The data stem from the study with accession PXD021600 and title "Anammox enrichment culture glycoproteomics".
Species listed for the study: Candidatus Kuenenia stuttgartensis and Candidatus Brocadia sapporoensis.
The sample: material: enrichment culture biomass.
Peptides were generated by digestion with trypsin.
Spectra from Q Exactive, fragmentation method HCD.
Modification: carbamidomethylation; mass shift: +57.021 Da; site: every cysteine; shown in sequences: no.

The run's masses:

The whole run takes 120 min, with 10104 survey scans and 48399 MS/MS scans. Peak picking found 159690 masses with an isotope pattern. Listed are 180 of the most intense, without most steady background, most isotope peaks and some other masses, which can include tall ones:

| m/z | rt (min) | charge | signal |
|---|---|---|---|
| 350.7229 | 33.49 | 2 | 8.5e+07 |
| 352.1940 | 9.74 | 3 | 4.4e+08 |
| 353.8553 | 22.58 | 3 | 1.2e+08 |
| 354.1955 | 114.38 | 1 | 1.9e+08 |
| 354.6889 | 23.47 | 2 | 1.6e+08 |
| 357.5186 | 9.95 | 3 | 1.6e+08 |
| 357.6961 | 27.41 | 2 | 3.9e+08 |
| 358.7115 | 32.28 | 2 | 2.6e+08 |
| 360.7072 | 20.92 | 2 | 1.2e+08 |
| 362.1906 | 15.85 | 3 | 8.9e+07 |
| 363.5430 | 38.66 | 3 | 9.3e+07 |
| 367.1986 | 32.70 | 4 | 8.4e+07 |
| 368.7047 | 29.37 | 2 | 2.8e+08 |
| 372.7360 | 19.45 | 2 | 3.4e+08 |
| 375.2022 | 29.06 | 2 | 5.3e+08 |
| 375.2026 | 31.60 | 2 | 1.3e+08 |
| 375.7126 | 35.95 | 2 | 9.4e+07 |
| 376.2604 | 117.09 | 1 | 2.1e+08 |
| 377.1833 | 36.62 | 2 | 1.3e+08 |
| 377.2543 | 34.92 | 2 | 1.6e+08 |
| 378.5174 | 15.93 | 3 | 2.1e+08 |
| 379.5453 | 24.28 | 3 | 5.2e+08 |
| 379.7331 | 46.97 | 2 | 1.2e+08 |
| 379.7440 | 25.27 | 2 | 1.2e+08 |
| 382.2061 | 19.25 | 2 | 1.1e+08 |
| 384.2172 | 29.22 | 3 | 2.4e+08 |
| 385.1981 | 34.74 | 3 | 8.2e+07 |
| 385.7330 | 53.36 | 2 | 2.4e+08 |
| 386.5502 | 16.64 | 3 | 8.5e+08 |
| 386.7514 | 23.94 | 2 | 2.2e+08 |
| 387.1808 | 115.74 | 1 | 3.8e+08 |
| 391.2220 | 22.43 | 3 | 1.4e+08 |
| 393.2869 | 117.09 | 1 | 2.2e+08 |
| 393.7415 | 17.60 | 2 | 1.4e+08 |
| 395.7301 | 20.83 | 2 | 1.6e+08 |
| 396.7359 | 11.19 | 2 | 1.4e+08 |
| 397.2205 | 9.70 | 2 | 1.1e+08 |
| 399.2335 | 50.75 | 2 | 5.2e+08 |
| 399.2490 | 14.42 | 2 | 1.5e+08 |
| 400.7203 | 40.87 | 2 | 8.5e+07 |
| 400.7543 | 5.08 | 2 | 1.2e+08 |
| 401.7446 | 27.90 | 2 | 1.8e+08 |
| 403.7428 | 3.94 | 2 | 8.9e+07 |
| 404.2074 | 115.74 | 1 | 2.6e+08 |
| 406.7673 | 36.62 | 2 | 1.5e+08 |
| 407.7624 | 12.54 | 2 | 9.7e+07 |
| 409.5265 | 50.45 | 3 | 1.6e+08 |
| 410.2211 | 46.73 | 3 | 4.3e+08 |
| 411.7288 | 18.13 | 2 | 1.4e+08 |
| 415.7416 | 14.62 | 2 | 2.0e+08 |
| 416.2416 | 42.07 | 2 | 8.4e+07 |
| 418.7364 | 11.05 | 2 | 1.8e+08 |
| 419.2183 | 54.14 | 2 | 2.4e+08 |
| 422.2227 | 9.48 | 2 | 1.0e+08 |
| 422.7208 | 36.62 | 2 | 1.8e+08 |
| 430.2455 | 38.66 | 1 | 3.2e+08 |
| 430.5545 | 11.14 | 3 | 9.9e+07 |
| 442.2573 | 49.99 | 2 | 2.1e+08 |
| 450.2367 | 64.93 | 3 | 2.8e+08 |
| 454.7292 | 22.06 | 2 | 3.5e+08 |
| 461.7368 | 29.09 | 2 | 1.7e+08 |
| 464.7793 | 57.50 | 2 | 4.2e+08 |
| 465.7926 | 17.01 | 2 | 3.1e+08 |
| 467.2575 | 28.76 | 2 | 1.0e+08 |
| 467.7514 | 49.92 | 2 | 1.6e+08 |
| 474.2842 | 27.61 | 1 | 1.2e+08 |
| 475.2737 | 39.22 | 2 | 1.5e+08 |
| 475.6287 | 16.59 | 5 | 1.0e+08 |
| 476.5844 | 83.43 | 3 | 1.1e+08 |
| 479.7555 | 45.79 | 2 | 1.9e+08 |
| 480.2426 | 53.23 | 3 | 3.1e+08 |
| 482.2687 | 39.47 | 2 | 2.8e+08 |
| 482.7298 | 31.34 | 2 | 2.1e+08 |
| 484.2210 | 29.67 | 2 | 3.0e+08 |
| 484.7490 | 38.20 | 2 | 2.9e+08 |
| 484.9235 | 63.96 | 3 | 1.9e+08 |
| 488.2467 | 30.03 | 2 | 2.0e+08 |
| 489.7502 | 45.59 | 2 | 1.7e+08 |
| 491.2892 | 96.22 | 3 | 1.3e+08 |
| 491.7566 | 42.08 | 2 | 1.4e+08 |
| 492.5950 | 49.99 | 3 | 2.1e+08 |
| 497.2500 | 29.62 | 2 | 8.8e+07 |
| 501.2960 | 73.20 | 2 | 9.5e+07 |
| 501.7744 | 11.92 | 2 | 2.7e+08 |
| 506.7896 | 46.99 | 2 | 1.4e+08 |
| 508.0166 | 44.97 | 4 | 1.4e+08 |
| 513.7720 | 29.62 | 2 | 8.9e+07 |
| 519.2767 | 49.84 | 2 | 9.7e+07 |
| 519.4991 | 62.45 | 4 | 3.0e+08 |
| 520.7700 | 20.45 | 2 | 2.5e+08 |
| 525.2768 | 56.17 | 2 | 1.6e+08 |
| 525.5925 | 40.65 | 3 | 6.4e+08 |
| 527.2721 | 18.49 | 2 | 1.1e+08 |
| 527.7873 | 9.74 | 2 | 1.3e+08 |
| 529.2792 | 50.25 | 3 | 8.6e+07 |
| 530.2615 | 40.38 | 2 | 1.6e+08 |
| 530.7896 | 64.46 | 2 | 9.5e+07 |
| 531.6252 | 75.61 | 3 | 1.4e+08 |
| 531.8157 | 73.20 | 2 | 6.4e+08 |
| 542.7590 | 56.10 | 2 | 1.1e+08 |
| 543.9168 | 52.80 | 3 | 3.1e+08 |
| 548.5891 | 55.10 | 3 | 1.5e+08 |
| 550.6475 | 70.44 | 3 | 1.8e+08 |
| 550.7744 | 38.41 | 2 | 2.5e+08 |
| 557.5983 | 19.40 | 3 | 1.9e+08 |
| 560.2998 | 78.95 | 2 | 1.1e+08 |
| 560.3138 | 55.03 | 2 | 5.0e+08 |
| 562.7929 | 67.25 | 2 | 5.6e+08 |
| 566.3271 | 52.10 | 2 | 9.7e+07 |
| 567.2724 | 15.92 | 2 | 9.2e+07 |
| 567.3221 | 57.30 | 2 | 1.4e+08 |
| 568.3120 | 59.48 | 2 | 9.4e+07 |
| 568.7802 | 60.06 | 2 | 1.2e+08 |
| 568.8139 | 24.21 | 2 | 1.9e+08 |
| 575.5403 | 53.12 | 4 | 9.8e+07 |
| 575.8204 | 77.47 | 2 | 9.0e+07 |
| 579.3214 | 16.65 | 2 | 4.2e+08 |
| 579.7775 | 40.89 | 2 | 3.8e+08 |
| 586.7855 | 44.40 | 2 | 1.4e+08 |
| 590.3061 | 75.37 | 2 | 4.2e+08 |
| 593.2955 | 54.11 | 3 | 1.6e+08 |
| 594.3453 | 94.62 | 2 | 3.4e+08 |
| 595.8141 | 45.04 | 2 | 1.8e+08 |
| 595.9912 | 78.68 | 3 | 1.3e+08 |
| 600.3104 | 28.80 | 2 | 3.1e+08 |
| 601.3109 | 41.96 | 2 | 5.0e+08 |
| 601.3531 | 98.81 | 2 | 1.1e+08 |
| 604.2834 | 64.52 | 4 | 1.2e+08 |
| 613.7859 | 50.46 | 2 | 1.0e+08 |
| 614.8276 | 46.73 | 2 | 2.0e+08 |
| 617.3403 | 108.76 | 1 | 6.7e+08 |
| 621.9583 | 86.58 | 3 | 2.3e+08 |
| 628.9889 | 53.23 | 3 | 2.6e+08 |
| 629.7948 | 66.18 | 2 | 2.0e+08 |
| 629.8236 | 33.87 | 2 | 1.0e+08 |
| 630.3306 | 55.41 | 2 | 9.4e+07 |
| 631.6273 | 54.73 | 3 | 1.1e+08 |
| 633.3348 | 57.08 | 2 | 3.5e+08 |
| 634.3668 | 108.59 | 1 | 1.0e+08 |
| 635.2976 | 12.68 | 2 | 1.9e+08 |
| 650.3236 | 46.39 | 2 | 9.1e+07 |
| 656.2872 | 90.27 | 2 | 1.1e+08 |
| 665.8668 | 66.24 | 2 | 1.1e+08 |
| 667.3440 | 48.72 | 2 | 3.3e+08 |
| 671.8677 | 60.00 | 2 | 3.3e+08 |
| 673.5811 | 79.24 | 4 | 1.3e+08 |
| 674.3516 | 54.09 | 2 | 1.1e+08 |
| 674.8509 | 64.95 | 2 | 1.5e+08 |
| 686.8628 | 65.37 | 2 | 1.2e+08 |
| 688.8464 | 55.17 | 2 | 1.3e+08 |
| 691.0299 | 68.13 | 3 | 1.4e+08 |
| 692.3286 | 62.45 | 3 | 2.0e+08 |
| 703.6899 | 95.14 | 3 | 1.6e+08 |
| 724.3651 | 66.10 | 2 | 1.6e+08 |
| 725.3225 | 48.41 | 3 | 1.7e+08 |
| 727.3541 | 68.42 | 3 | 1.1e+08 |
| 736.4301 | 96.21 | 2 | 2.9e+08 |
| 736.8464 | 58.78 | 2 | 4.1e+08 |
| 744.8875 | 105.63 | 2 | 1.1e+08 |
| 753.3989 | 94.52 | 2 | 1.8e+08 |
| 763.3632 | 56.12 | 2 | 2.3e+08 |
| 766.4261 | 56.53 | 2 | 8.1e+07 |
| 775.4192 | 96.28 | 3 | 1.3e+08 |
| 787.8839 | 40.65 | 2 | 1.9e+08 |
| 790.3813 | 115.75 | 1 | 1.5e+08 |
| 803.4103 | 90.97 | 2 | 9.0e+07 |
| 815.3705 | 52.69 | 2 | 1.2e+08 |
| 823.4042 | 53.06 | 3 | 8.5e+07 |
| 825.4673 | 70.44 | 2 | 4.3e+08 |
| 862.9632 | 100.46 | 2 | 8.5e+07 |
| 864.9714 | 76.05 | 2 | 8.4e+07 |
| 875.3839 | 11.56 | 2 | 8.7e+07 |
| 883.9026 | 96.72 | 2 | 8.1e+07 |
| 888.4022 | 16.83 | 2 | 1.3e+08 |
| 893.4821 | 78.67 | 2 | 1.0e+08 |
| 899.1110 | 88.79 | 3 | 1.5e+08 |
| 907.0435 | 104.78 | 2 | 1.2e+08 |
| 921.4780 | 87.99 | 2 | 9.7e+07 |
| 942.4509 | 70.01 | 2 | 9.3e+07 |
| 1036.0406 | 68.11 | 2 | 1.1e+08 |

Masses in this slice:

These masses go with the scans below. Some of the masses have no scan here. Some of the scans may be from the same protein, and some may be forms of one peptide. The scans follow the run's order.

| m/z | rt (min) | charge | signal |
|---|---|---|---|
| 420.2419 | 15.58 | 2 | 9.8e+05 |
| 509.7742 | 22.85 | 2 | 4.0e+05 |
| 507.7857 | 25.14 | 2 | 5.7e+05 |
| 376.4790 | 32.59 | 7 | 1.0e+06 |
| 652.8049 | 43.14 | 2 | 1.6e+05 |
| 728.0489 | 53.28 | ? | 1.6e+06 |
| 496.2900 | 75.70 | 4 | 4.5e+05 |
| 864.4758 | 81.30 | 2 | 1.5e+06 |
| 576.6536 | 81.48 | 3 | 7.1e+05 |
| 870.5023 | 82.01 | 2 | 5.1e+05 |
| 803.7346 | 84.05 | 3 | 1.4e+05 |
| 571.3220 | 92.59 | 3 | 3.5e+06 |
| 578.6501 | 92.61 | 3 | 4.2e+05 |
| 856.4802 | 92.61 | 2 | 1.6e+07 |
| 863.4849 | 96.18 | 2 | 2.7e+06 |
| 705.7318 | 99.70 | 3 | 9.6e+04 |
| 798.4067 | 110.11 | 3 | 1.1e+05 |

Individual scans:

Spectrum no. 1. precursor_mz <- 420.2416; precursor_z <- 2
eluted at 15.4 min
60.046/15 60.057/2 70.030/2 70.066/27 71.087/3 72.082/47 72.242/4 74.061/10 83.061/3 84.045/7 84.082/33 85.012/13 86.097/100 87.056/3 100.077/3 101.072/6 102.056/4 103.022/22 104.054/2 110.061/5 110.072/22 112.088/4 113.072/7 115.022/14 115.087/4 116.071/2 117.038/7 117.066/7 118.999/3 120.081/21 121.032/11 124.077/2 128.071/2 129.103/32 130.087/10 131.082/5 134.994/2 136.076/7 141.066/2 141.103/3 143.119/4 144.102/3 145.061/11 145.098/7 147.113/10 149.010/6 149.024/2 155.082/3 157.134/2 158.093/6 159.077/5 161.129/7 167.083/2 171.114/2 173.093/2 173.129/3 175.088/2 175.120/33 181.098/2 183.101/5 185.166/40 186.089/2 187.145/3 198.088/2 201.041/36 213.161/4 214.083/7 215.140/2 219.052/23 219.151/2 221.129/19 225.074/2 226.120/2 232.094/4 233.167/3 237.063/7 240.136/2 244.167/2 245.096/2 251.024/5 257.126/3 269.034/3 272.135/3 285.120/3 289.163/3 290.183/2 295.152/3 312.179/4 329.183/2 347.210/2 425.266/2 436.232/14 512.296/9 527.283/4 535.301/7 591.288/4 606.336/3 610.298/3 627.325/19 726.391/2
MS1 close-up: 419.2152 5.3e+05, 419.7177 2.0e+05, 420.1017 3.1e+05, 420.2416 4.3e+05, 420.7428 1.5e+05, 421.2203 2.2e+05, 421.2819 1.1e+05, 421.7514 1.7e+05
Candidate: LVDSLHR, very high, 99%
Identified fragments:
m/z 60.046: S immonium
m/z 72.082: V immonium
m/z 86.097: L/I immonium
m/z 110.072: H immonium
m/z 112.088: R-NH3 immonium
m/z 158.093: y1-NH3
m/z 175.120: y1
m/z 185.166: a2
m/z 213.161: b2
m/z 295.152: y2-NH3
m/z 312.179: y2
m/z 425.266: y3
m/z 512.296: y4
m/z 610.298: y5-NH3
m/z 627.325: y5
m/z 726.391: y6

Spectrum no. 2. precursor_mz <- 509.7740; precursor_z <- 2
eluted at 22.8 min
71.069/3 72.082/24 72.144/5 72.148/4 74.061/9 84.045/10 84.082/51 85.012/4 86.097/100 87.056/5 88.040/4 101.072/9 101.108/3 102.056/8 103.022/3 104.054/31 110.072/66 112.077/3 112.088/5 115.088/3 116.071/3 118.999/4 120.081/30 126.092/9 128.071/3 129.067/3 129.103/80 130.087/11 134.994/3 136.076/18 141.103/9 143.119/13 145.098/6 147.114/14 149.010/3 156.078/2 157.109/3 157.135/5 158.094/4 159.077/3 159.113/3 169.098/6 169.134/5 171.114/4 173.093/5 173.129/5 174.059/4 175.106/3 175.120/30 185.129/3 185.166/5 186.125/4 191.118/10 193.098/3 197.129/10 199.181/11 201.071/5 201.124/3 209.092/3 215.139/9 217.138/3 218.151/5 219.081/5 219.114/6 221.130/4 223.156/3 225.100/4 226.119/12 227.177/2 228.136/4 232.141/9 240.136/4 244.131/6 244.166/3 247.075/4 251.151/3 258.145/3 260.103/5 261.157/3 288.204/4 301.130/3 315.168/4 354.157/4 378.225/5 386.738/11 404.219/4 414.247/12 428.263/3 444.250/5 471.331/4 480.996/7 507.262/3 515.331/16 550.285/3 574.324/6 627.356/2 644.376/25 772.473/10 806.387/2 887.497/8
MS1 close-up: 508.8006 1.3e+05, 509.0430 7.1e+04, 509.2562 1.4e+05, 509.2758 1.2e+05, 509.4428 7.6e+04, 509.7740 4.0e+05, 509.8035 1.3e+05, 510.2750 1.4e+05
Candidate: MDKENLLR, very high, 99%
Identified fragments:
m/z 84.045: E-H2O immonium
m/z 84.082: K-NH3 immonium
m/z 86.097: L/I immonium
m/z 87.056: N immonium
m/z 88.040: D immonium
m/z 101.108: K immonium
m/z 102.056: E immonium
m/z 104.054: M immonium
m/z 112.088: R-NH3 immonium
m/z 157.109: y1-H2O
m/z 158.094: y1-NH3
m/z 175.120: y1
m/z 219.081: a2
m/z 247.075: b2
m/z 288.204: y2
m/z 378.225: y6-NH3++
m/z 386.738: y6++
m/z 444.250: y7++
m/z 515.331: y4
m/z 627.356: y5-NH3
m/z 644.376: y5
m/z 772.473: y6
m/z 887.497: y7

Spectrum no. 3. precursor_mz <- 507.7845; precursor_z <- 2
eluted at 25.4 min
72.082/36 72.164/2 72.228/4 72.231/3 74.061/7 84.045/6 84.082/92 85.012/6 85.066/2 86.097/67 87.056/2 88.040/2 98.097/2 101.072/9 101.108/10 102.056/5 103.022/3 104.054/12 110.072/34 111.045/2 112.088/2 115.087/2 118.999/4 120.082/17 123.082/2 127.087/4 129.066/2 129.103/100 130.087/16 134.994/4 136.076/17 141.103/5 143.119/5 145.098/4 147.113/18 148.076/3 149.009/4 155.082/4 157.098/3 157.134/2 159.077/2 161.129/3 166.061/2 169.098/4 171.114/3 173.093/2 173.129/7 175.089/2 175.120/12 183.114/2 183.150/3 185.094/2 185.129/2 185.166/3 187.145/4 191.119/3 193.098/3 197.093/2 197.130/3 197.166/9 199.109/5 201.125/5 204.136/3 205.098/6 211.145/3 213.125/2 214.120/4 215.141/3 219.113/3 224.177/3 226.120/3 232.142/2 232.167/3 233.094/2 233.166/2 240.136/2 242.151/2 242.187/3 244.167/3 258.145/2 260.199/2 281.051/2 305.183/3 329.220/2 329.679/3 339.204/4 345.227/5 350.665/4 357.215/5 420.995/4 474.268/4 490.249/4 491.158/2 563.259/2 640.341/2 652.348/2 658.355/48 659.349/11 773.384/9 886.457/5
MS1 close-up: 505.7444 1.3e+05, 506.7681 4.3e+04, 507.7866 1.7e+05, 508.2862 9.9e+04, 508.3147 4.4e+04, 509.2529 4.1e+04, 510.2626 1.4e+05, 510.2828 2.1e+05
Candidate: KIDPSELGR, very high, 99%
Identified fragments:
m/z 84.045: E-H2O immonium
m/z 84.082: K-NH3 immonium
m/z 86.097: L/I immonium
m/z 88.040: D immonium
m/z 101.108: a1
m/z 102.056: E immonium
m/z 112.088: R-NH3 immonium
m/z 175.120: y1
m/z 224.177: b2-H2O
m/z 232.142: y2
m/z 242.187: b2
m/z 329.220: a3
m/z 329.679: y6++
m/z 339.204: b3-H2O
m/z 345.227: y3
m/z 357.215: b3
m/z 474.268: y4
m/z 640.341: y6-H2O
m/z 658.355: y6
m/z 773.384: y7
m/z 886.457: y8

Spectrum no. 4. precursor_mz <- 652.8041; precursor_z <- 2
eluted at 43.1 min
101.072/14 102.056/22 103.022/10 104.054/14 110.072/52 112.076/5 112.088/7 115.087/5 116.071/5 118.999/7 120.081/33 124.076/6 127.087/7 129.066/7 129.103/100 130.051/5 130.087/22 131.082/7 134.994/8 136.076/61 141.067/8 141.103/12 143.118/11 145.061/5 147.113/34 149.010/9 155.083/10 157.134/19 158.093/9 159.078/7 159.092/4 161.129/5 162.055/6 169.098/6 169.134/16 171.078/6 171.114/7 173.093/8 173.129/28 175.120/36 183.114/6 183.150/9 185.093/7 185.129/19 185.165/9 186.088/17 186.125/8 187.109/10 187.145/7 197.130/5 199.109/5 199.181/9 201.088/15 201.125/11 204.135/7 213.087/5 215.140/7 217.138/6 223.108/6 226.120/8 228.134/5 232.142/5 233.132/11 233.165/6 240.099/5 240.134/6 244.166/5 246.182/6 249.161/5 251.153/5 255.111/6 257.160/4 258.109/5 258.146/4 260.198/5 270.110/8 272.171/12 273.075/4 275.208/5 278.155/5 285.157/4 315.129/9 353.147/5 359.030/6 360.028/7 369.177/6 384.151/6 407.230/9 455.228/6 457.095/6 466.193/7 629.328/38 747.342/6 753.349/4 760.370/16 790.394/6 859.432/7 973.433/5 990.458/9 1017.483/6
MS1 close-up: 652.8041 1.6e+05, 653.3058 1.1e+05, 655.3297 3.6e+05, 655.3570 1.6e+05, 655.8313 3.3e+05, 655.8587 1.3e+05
Candidate: GGAEMVMPGDNVK, very high, 99%
Identified fragments:
m/z 102.056: E immonium
m/z 104.054: M immonium
m/z 129.103: y1-H2O
m/z 130.087: y1-NH3
m/z 147.113: y1
m/z 158.093: a3
m/z 186.088: b3
m/z 246.182: y2
m/z 315.129: b4
m/z 629.328: y6
m/z 760.370: y7
m/z 859.432: y8

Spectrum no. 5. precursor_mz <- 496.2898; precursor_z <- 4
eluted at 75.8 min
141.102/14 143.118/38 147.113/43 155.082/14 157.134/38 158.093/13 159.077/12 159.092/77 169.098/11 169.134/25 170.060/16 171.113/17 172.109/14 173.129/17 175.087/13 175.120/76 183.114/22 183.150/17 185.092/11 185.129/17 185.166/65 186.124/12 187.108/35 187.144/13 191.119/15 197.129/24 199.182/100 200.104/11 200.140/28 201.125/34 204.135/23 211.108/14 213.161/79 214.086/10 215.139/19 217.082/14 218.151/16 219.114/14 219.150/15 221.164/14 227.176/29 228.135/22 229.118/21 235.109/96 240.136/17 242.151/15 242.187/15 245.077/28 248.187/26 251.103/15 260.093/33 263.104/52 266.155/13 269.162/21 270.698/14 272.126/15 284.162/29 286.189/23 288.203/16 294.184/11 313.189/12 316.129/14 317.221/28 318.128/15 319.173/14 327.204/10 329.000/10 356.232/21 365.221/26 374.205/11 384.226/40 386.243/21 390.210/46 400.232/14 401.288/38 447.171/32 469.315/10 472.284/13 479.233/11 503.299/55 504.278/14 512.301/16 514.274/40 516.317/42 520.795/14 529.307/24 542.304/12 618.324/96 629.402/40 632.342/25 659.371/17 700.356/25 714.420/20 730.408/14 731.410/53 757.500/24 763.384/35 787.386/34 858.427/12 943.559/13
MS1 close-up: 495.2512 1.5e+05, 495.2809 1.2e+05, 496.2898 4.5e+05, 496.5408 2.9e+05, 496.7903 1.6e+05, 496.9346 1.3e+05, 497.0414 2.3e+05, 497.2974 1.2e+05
Candidate: IKNIVDELNGEKIDIIR, high, 90%
Identified fragments:
m/z 158.093: y1-NH3
m/z 175.120: y1
m/z 242.187: b2
m/z 288.203: y2
m/z 356.232: b3
m/z 401.288: y3
m/z 469.315: b4
m/z 472.284: y8++
m/z 516.317: y4
m/z 520.795: y9-NH3++
m/z 529.307: y9++
m/z 629.402: y5
m/z 757.500: y6
m/z 943.559: y8

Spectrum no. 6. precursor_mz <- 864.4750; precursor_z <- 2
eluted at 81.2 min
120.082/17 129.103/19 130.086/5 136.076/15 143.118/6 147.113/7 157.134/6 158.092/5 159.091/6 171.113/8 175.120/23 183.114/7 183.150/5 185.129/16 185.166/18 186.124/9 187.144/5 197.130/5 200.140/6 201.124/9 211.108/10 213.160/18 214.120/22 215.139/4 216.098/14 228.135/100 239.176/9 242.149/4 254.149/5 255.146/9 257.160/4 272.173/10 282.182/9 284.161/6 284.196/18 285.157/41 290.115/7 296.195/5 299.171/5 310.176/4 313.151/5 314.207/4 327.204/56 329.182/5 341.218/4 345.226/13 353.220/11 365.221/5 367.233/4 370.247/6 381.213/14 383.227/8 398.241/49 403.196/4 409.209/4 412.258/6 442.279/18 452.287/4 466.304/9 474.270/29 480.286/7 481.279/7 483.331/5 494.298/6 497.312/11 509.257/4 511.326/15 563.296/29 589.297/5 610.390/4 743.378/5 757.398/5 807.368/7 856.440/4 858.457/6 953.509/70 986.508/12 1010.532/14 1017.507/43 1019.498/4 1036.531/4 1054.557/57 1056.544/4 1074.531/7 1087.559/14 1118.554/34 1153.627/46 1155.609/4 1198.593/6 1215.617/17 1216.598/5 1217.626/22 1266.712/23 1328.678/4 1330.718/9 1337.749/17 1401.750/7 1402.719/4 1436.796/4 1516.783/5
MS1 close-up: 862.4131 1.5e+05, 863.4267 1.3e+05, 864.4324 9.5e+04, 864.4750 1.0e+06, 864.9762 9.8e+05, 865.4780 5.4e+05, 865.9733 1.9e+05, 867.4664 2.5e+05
Candidate: INVALVTPIAM[Oxidation]DEGLR, very high, 99%
Identified fragments:
m/z 158.092: y1-NH3
m/z 175.120: y1
m/z 200.140: a2
m/z 211.108: b2-NH3
m/z 228.135: b2
m/z 282.182: PIA internal
m/z 284.196: VAL internal
m/z 285.157: NVA internal
m/z 310.176: b3-NH3
m/z 314.207: LVT internal
m/z 327.204: b3
m/z 345.226: y3
m/z 370.247: a4
m/z 381.213: b4-NH3
m/z 398.241: b4
m/z 474.270: y4
m/z 483.331: a5
m/z 494.298: b5-NH3
m/z 509.257: y9++
m/z 511.326: b5
m/z 589.297: y5
m/z 610.390: b6
m/z 807.368: y7
m/z 953.509: y9-CH4SO
m/z 1017.507: y9
m/z 1054.557: y10-CH4SO
m/z 1118.554: y10
m/z 1153.627: y11-CH4SO
m/z 1217.626: y11
m/z 1266.712: y12-CH4SO
m/z 1330.718: y12
m/z 1337.749: y13-CH4SO
m/z 1401.750: y13
Likely also present: VISTIQTGATWEPLGR (2+, m/z 864.97): b2 213.160, y4 442.279, y6 757.398, y9 986.508, y10 1087.559, y11 1215.617, y14 1516.783

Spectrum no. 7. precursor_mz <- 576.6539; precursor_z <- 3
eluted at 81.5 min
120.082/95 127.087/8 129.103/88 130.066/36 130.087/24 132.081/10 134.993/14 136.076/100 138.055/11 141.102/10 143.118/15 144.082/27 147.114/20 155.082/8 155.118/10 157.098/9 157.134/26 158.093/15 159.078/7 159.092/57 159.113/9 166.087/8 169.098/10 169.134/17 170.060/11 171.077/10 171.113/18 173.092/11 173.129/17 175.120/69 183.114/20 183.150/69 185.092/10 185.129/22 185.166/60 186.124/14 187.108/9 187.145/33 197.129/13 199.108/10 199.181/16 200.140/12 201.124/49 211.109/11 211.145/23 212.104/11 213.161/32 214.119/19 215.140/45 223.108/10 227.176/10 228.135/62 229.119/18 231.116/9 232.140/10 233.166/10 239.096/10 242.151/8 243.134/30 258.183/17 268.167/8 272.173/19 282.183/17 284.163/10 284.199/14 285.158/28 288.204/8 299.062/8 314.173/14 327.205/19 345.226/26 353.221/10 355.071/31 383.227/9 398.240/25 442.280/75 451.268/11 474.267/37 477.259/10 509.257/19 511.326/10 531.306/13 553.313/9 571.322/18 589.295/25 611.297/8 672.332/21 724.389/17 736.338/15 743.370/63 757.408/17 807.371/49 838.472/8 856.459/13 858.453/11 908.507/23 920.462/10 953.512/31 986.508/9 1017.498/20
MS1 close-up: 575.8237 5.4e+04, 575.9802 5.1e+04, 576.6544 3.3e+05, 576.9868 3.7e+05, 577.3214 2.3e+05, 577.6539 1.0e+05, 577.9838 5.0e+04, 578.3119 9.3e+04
The same neutral mass as scan 6, in a different charge state and at about the same time. Shared peaks include scan 6's b5, y1, y3, y4, y5, y7, y9 and y9++.
Candidate: INVALVTPIAM[Oxidation]DEGLR, very high, 99%
Identified fragments:
m/z 158.093: y1-NH3
m/z 175.120: y1
m/z 200.140: a2
m/z 211.109: b2-NH3
m/z 228.135: b2
m/z 288.204: y2
m/z 327.205: b3
m/z 345.226: y3
m/z 398.240: b4
m/z 474.267: y4
m/z 477.259: y9-CH4SO++
m/z 509.257: y9++
m/z 511.326: b5
m/z 589.295: y5
m/z 672.332: y6-CH4SO
m/z 736.338: y6
m/z 743.370: y7-CH4SO
m/z 807.371: y7
m/z 856.459: y8-CH4SO
m/z 920.462: y8
m/z 953.512: y9-CH4SO
m/z 1017.498: y9
Likely also present: VISTIQTGATWEPLGR (3+, m/z 576.98): b2 213.161, y2 232.140, y4 442.280, y5 571.322, y7 858.453, y9 986.508

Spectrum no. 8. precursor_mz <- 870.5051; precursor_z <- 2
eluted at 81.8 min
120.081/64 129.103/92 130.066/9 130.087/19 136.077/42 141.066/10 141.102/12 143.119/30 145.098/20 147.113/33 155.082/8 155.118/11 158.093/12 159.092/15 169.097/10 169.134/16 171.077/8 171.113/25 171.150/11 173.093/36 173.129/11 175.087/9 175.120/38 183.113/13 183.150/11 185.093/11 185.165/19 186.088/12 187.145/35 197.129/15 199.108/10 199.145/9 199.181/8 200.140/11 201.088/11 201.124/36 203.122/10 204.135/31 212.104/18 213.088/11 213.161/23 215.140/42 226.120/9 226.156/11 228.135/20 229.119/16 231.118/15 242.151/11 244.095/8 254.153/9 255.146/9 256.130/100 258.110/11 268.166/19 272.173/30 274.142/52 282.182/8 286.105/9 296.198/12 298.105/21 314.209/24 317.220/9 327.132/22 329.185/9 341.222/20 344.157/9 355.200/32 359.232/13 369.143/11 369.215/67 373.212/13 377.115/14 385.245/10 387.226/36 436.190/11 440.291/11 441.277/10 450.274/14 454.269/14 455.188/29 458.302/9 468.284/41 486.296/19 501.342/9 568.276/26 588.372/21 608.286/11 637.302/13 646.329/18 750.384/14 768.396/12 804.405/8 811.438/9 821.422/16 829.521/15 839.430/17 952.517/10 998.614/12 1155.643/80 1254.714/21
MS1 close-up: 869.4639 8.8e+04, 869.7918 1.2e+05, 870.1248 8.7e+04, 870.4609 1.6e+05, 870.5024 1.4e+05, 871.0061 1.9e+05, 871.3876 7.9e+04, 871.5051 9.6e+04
Candidate: TATIVVPNDQLSLAIGK, very high, 99%
Identified fragments:
m/z 129.103: y1-H2O
m/z 130.087: y1-NH3
m/z 145.098: a2
m/z 147.113: y1
m/z 155.082: b2-H2O
m/z 173.093: b2
m/z 204.135: y2
m/z 242.151: AIG internal
m/z 256.130: b3-H2O
m/z 274.142: b3
m/z 296.198: VVP internal
m/z 314.209: TIV internal
m/z 317.220: y3
m/z 327.132: PND internal
m/z 329.185: QLS internal
m/z 359.232: a4
m/z 369.215: b4-H2O
m/z 385.245: ATIV internal
m/z 387.226: b4
m/z 455.188: PNDQ internal
m/z 458.302: a5
m/z 468.284: b5-H2O
m/z 486.296: b5
m/z 501.342: y5
m/z 568.276: PNDQL internal
m/z 588.372: y6
m/z 829.521: y8
m/z 1155.643: y11
m/z 1254.714: y12

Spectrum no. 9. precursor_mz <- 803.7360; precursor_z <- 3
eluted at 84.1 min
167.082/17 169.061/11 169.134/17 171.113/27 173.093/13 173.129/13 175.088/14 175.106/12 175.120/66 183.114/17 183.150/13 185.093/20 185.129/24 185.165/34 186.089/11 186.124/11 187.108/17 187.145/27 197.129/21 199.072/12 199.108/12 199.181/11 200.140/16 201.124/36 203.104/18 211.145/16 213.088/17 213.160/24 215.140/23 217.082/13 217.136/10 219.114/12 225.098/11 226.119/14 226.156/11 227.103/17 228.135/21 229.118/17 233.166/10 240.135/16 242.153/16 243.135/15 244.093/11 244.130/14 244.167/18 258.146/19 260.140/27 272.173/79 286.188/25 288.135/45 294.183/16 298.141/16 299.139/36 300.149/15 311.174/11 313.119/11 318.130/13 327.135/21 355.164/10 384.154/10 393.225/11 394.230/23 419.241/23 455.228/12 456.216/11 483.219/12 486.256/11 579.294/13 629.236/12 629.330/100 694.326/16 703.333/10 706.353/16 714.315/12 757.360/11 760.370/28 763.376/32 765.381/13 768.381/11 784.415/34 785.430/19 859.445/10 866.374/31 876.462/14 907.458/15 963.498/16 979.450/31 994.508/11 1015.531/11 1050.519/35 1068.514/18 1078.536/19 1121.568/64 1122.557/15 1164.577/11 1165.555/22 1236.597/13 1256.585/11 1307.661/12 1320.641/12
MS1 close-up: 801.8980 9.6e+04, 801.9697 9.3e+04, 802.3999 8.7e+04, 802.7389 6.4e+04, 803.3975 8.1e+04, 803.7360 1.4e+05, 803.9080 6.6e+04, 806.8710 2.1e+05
Candidate: TTDVTGVVTLTGGAEM[Oxidation]VMPGDNVK via the M+1 peak, low, 55%
Identified fragments:
m/z 175.106: a2
m/z 185.093: b2-H2O
m/z 203.104: b2
m/z 318.130: b3
m/z 629.330: y6
m/z 760.370: y7
m/z 859.445: y8

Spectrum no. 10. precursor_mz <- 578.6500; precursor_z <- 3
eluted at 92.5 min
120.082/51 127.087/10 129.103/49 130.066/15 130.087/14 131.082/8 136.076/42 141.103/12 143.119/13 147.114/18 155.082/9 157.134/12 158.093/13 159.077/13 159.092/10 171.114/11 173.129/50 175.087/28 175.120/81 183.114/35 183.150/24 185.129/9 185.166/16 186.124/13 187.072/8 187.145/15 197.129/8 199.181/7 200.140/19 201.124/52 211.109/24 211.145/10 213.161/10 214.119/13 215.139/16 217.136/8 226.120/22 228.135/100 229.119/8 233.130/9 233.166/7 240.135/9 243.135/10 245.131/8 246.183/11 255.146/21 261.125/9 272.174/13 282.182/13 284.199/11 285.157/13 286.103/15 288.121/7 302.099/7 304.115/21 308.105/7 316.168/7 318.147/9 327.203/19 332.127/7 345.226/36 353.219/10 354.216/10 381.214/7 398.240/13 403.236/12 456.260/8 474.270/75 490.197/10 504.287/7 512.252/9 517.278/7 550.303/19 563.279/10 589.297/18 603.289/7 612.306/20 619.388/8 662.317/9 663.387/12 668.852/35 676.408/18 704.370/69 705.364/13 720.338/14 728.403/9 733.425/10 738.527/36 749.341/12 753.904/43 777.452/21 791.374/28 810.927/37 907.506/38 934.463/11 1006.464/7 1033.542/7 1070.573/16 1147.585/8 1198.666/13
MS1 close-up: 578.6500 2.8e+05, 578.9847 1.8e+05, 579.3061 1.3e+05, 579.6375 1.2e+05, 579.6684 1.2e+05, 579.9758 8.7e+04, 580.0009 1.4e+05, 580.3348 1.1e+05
Candidate: no confident match

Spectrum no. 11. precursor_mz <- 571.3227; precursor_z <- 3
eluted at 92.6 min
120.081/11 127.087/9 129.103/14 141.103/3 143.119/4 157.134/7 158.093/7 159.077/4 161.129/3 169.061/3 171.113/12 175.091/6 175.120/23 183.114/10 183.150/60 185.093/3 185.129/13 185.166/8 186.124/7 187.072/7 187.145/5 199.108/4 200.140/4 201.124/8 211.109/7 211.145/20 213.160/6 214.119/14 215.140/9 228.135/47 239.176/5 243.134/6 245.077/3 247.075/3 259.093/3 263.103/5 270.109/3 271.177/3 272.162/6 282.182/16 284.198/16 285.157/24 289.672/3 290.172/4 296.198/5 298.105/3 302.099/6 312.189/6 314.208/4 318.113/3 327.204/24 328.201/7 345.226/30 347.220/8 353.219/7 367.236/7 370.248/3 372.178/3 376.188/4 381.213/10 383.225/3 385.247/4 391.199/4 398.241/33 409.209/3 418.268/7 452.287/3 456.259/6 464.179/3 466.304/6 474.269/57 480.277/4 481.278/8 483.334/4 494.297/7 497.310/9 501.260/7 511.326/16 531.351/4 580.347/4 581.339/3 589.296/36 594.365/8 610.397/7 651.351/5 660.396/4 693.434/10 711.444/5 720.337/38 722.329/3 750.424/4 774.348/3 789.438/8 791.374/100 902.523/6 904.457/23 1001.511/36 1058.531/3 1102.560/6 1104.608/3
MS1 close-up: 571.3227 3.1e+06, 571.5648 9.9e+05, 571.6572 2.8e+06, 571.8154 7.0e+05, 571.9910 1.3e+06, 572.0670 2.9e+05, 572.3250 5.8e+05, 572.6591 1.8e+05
Against scan 6, this peptide measures about 15.99 Da lighter. Recurring here: that scan's b3, b4, b5, b6, y1, y3, y4 and y5. Shifted by that mass, divided by the ion's charge: scan 6's y7 to 791.374, y9 to 1001.511, y9++ to 501.260, y10 to 1102.560.
Candidate: INVALVTPIAMDEGLR, very high, 99%
Identified fragments:
m/z 143.119: VA-CO internal
m/z 157.134: AL-CO internal
m/z 158.093: y1-NH3
m/z 159.077: EG-CO internal
m/z 169.061: EG-H2O internal
m/z 171.113: VA internal
m/z 175.120: y1
m/z 183.114: VT-H2O internal
m/z 183.150: PI-CO internal
m/z 185.129: AL internal
m/z 185.166: LV-CO internal
m/z 186.124: NV-CO internal
m/z 187.072: EG internal
m/z 199.108: TP internal
m/z 200.140: a2
m/z 201.124: VT internal
m/z 211.109: b2-NH3
m/z 211.145: PI internal
m/z 213.160: LV internal
m/z 214.119: NV internal
m/z 228.135: b2
m/z 245.077: DE internal
m/z 247.075: MD internal
m/z 271.177: y2-NH3
m/z 282.182: PIA internal
m/z 284.198: VAL internal
m/z 285.157: NVA internal
m/z 296.198: LVT-H2O internal
m/z 302.099: DEG internal
m/z 314.208: LVT internal
m/z 318.113: AMD internal
m/z 327.204: b3
m/z 328.201: y3-NH3
m/z 345.226: y3
m/z 370.248: a4
m/z 381.213: b4-NH3
m/z 385.247: ALVT internal
m/z 398.241: b4
m/z 456.259: y4-H2O
m/z 474.269: y4
m/z 483.334: a5
m/z 494.297: b5-NH3
m/z 501.260: y9++
m/z 511.326: b5
m/z 589.296: y5
m/z 610.397: b6
m/z 693.434: b7-H2O
m/z 711.444: b7
m/z 720.337: y6
m/z 774.348: y7-NH3
m/z 791.374: y7
m/z 904.457: y8
m/z 1001.511: y9
m/z 1102.560: y10

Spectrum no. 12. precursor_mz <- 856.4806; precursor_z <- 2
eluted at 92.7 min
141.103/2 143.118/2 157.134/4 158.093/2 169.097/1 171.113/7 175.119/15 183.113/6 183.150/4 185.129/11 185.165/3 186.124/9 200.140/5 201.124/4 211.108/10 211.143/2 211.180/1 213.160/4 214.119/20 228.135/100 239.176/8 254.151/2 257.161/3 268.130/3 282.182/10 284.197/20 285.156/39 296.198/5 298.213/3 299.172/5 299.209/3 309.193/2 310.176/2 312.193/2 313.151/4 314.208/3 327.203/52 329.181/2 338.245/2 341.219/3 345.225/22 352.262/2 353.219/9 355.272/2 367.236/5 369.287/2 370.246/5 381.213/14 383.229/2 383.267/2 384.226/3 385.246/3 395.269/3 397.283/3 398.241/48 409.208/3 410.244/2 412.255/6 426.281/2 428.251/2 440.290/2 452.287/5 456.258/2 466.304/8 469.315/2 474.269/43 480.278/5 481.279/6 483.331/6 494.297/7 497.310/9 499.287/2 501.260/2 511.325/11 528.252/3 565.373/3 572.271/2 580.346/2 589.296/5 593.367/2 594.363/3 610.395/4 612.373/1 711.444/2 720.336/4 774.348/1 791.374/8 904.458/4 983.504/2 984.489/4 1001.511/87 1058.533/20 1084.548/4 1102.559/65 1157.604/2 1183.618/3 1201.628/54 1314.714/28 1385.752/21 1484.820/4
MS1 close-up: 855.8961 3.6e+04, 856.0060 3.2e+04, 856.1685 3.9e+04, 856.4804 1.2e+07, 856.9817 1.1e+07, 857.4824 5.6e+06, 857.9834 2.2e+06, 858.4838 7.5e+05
The same neutral mass as scan 11, in a different charge state and at about the same time. Recurring here: scan 11's y4, y5, y6, y7, y8, y9, y9++ and y10.
Candidate: INVALVTPIAMDEGLR, very high, 99%
Identified fragments:
m/z 143.118: VA-CO internal
m/z 157.134: AL-CO internal
m/z 158.093: y1-NH3
m/z 171.113: VA internal
m/z 175.119: y1
m/z 183.113: VT-H2O internal
m/z 183.150: PI-CO internal
m/z 185.129: AL internal
m/z 185.165: LV-CO internal
m/z 186.124: NV-CO internal
m/z 200.140: a2
m/z 201.124: VT internal
m/z 211.108: b2-NH3
m/z 211.143: PI internal
m/z 213.160: LV internal
m/z 214.119: NV internal
m/z 228.135: b2
m/z 282.182: PIA internal
m/z 284.197: VAL internal
m/z 285.156: NVA internal
m/z 296.198: LVT-H2O internal
m/z 299.209: a3
m/z 309.193: b3-H2O
m/z 310.176: b3-NH3
m/z 312.193: TPI internal
m/z 314.208: LVT internal
m/z 327.203: b3
m/z 345.225: y3
m/z 370.246: a4
m/z 381.213: b4-NH3
m/z 383.229: TPIA internal
m/z 383.267: VALV internal
m/z 385.246: ALVT internal
m/z 398.241: b4
m/z 456.258: y4-H2O
m/z 474.269: y4
m/z 483.331: a5
m/z 494.297: b5-NH3
m/z 501.260: y9++
m/z 511.325: b5
m/z 528.252: PIAMD internal
m/z 572.271: y5-NH3
m/z 589.296: y5
m/z 593.367: b6-NH3
m/z 610.395: b6
m/z 711.444: b7
m/z 720.336: y6
m/z 774.348: y7-NH3
m/z 791.374: y7
m/z 904.458: y8
m/z 983.504: y9-H2O
m/z 984.489: y9-NH3
m/z 1001.511: y9
m/z 1084.548: y10-H2O
m/z 1102.559: y10
m/z 1183.618: y11-H2O
m/z 1201.628: y11
m/z 1314.714: y12
m/z 1385.752: y13
m/z 1484.820: y14

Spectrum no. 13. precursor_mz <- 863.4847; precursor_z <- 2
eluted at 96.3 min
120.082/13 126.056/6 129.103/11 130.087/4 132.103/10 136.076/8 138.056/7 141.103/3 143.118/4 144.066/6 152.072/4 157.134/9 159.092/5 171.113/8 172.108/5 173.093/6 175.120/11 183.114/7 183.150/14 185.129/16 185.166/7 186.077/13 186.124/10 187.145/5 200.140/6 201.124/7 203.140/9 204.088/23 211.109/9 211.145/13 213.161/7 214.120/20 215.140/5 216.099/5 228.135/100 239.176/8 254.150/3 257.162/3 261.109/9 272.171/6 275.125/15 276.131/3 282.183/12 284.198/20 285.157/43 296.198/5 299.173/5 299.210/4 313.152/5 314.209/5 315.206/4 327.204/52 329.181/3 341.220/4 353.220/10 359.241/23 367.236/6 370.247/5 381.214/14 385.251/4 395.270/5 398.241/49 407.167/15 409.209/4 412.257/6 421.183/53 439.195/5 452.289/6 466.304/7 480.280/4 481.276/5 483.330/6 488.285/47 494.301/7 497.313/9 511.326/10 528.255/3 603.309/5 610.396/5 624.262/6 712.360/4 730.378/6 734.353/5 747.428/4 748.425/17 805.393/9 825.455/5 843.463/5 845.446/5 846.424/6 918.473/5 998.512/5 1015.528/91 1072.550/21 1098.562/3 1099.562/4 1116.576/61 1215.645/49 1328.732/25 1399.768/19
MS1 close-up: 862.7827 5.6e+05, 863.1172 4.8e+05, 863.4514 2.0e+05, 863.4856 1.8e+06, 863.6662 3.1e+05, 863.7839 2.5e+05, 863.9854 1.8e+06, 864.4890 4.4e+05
Relative to scan 12, this peptide measures about 14.01 Da heavier. Shared peaks include scan 12's b2, b3, b4, b5 and b6. Shifted by that mass: that scan's y3 to 359.241, y4 to 488.285, y5 to 603.309, y6 to 734.353, y7 to 805.393.
Candidate: INVALVTPIAMDEGLR[Methyl], low, 55%; INVALVTPIAMDE[Methyl]GLR, very low, 20%
Identified fragments (top candidate):
m/z 143.118: VA-CO internal
m/z 157.134: AL-CO internal
m/z 171.113: VA internal
m/z 172.108: y1-NH3
m/z 183.114: VT-H2O internal
m/z 183.150: PI-CO internal
m/z 185.129: AL internal
m/z 185.166: LV-CO internal
m/z 186.124: NV-CO internal
m/z 200.140: a2
m/z 201.124: VT internal
m/z 211.109: b2-NH3
m/z 211.145: PI internal
m/z 213.161: LV internal
m/z 214.120: NV internal
m/z 228.135: b2
m/z 282.183: PIA internal
m/z 284.198: VAL internal
m/z 285.157: NVA internal
m/z 296.198: LVT-H2O internal
m/z 299.210: a3
m/z 314.209: LVT internal
m/z 327.204: b3
m/z 359.241: y3
m/z 370.247: a4
m/z 381.214: b4-NH3
m/z 398.241: b4
m/z 483.330: a5
m/z 488.285: y4
m/z 494.301: b5-NH3
m/z 511.326: b5
m/z 603.309: y5
m/z 610.396: b6
m/z 734.353: y6
m/z 805.393: y7
m/z 918.473: y8
m/z 1015.528: y9
m/z 1098.562: y10-H2O
m/z 1099.562: y10-H2O isotope
m/z 1116.576: y10
m/z 1215.645: y11
m/z 1328.732: y12
m/z 1399.768: y13

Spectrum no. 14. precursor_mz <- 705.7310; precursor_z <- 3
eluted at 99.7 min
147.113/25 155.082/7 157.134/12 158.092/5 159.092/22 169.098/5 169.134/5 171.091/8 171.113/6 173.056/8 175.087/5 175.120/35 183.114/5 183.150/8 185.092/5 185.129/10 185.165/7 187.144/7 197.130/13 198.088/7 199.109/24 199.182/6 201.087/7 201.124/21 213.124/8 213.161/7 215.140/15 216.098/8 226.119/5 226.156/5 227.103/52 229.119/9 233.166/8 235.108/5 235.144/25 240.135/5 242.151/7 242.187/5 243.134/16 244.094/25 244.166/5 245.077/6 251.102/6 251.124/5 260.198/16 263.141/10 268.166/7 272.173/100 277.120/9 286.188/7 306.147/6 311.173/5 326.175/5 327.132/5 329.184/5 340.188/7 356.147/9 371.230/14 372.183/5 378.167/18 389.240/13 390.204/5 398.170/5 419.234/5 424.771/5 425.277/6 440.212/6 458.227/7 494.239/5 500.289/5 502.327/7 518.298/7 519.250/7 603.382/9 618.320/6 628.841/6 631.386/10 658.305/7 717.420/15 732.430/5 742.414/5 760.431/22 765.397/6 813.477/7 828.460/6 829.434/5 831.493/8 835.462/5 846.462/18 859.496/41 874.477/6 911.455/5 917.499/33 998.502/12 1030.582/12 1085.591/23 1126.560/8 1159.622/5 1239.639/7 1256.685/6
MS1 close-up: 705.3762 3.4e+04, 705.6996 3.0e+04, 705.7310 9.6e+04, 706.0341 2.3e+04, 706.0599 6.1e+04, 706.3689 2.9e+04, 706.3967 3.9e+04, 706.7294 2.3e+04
Candidate: KLFELEVPEIAENTIEIK, very high, 99%
Identified fragments:
m/z 147.113: y1
m/z 242.187: b2
m/z 260.198: y2
m/z 311.173: NTI-H2O internal
m/z 326.175: EVP internal
m/z 329.184: NTI internal
m/z 340.188: PEI internal
m/z 371.230: y3-H2O
m/z 389.240: y3
m/z 390.204: LFE internal
m/z 458.227: ENTI internal
m/z 500.289: b4-H2O
m/z 502.327: y4
m/z 518.298: b4
m/z 519.250: FELE internal
m/z 603.382: y5
m/z 628.841: y11++
m/z 631.386: b5
m/z 717.420: y6
m/z 732.430: a6
m/z 742.414: b6-H2O
m/z 760.431: b6
m/z 828.460: y7-H2O
m/z 829.434: y7-NH3
m/z 846.462: y7
m/z 859.496: b7
m/z 917.499: y8
m/z 1030.582: y9
m/z 1085.591: b9
m/z 1159.622: y10
m/z 1239.639: y11-NH3
m/z 1256.685: y11

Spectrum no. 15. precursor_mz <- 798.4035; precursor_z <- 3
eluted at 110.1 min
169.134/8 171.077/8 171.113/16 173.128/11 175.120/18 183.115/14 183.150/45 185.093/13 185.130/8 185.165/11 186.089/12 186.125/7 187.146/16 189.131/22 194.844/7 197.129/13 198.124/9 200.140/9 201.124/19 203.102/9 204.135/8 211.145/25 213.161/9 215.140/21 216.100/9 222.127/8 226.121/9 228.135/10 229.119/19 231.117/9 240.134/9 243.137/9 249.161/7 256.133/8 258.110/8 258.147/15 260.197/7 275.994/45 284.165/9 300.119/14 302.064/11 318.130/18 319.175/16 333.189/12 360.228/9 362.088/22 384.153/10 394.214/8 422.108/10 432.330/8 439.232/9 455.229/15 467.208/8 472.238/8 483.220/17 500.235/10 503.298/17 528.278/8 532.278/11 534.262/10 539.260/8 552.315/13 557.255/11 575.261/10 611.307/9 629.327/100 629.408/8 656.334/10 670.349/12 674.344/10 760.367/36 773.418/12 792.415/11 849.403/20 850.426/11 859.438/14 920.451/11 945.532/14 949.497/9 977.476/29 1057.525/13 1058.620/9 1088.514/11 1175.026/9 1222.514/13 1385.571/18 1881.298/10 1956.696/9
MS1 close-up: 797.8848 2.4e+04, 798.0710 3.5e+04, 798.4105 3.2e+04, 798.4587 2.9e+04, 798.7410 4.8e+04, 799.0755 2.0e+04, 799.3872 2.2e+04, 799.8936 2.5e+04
Candidate: TTDVTGVVTLTGGAEMVMPGDNVK via the M+1 peak, high, 90%
Identified fragments:
m/z 185.093: b2-H2O
m/z 186.089: GGA internal
m/z 203.102: b2
m/z 216.100: TGG internal
m/z 240.134: VTG-H2O internal
m/z 258.110: GAE internal
m/z 258.147: VTG internal
m/z 300.119: b3-H2O
m/z 318.130: b3
m/z 360.228: y3
m/z 384.153: PGDN internal
m/z 483.220: PGDNV internal
m/z 500.235: b5-H2O
m/z 532.278: y5
m/z 557.255: b6-H2O
m/z 575.261: b6
m/z 611.307: y6-H2O
m/z 629.327: y6
m/z 656.334: b7-H2O
m/z 674.344: b7
m/z 760.367: y7
m/z 773.418: b8
m/z 859.438: y8

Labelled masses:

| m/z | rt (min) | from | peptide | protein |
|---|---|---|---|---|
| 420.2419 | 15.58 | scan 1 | LVDSLHR | nusA |
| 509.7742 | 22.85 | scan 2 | MDKENLLR | nusA |
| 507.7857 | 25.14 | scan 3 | KIDPSELGR | nusA |
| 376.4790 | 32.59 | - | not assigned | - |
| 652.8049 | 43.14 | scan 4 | GGAEMVMPGDNVK | tufA |
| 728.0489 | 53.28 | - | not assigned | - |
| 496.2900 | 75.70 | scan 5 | IKNIVDELNGEKIDIIR | nusA |
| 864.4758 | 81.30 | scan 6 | INVALVTPIAM[Oxidation]DEGLR | tufA |
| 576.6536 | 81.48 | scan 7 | INVALVTPIAM[Oxidation]DEGLR | tufA |
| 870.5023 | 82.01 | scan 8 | TATIVVPNDQLSLAIGK | nusA |
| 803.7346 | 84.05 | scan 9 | TTDVTGVVTLTGGAEM[Oxidation]VMPGDNVK via the M+1 peak (uncertain) | tufA, if the peptide is right |
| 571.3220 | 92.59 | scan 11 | INVALVTPIAMDEGLR | tufA |
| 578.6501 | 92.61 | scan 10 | not assigned | - |
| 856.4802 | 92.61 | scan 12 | INVALVTPIAMDEGLR | tufA |
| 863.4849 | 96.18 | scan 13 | INVALVTPIAMDEGLR[Methyl] (uncertain) | tufA, if the peptide is right |
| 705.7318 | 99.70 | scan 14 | KLFELEVPEIAENTIEIK | nusA |
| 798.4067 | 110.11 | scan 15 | TTDVTGVVTLTGGAEMVMPGDNVK via the M+1 peak | tufA |

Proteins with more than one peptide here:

- Scans 1, 2, 3, 5, 8 and 14: 6 peptides of Transcription termination/antitermination protein NusA (nusA, Q1Q1G4, Kuenenia stuttgartiensis). These scans cover residues 1-15, 65-73, 175-192, 227-243 and 272-288 of its 357 residues.
- Scans 4, 6, 7, 11, 12 and 15: 3 peptides of Elongation factor Tu (tufA, Q1Q123, Kuenenia stuttgartiensis). These scans cover residues 341-380 of its 400 residues. Scans 9 and 13 may belong here too.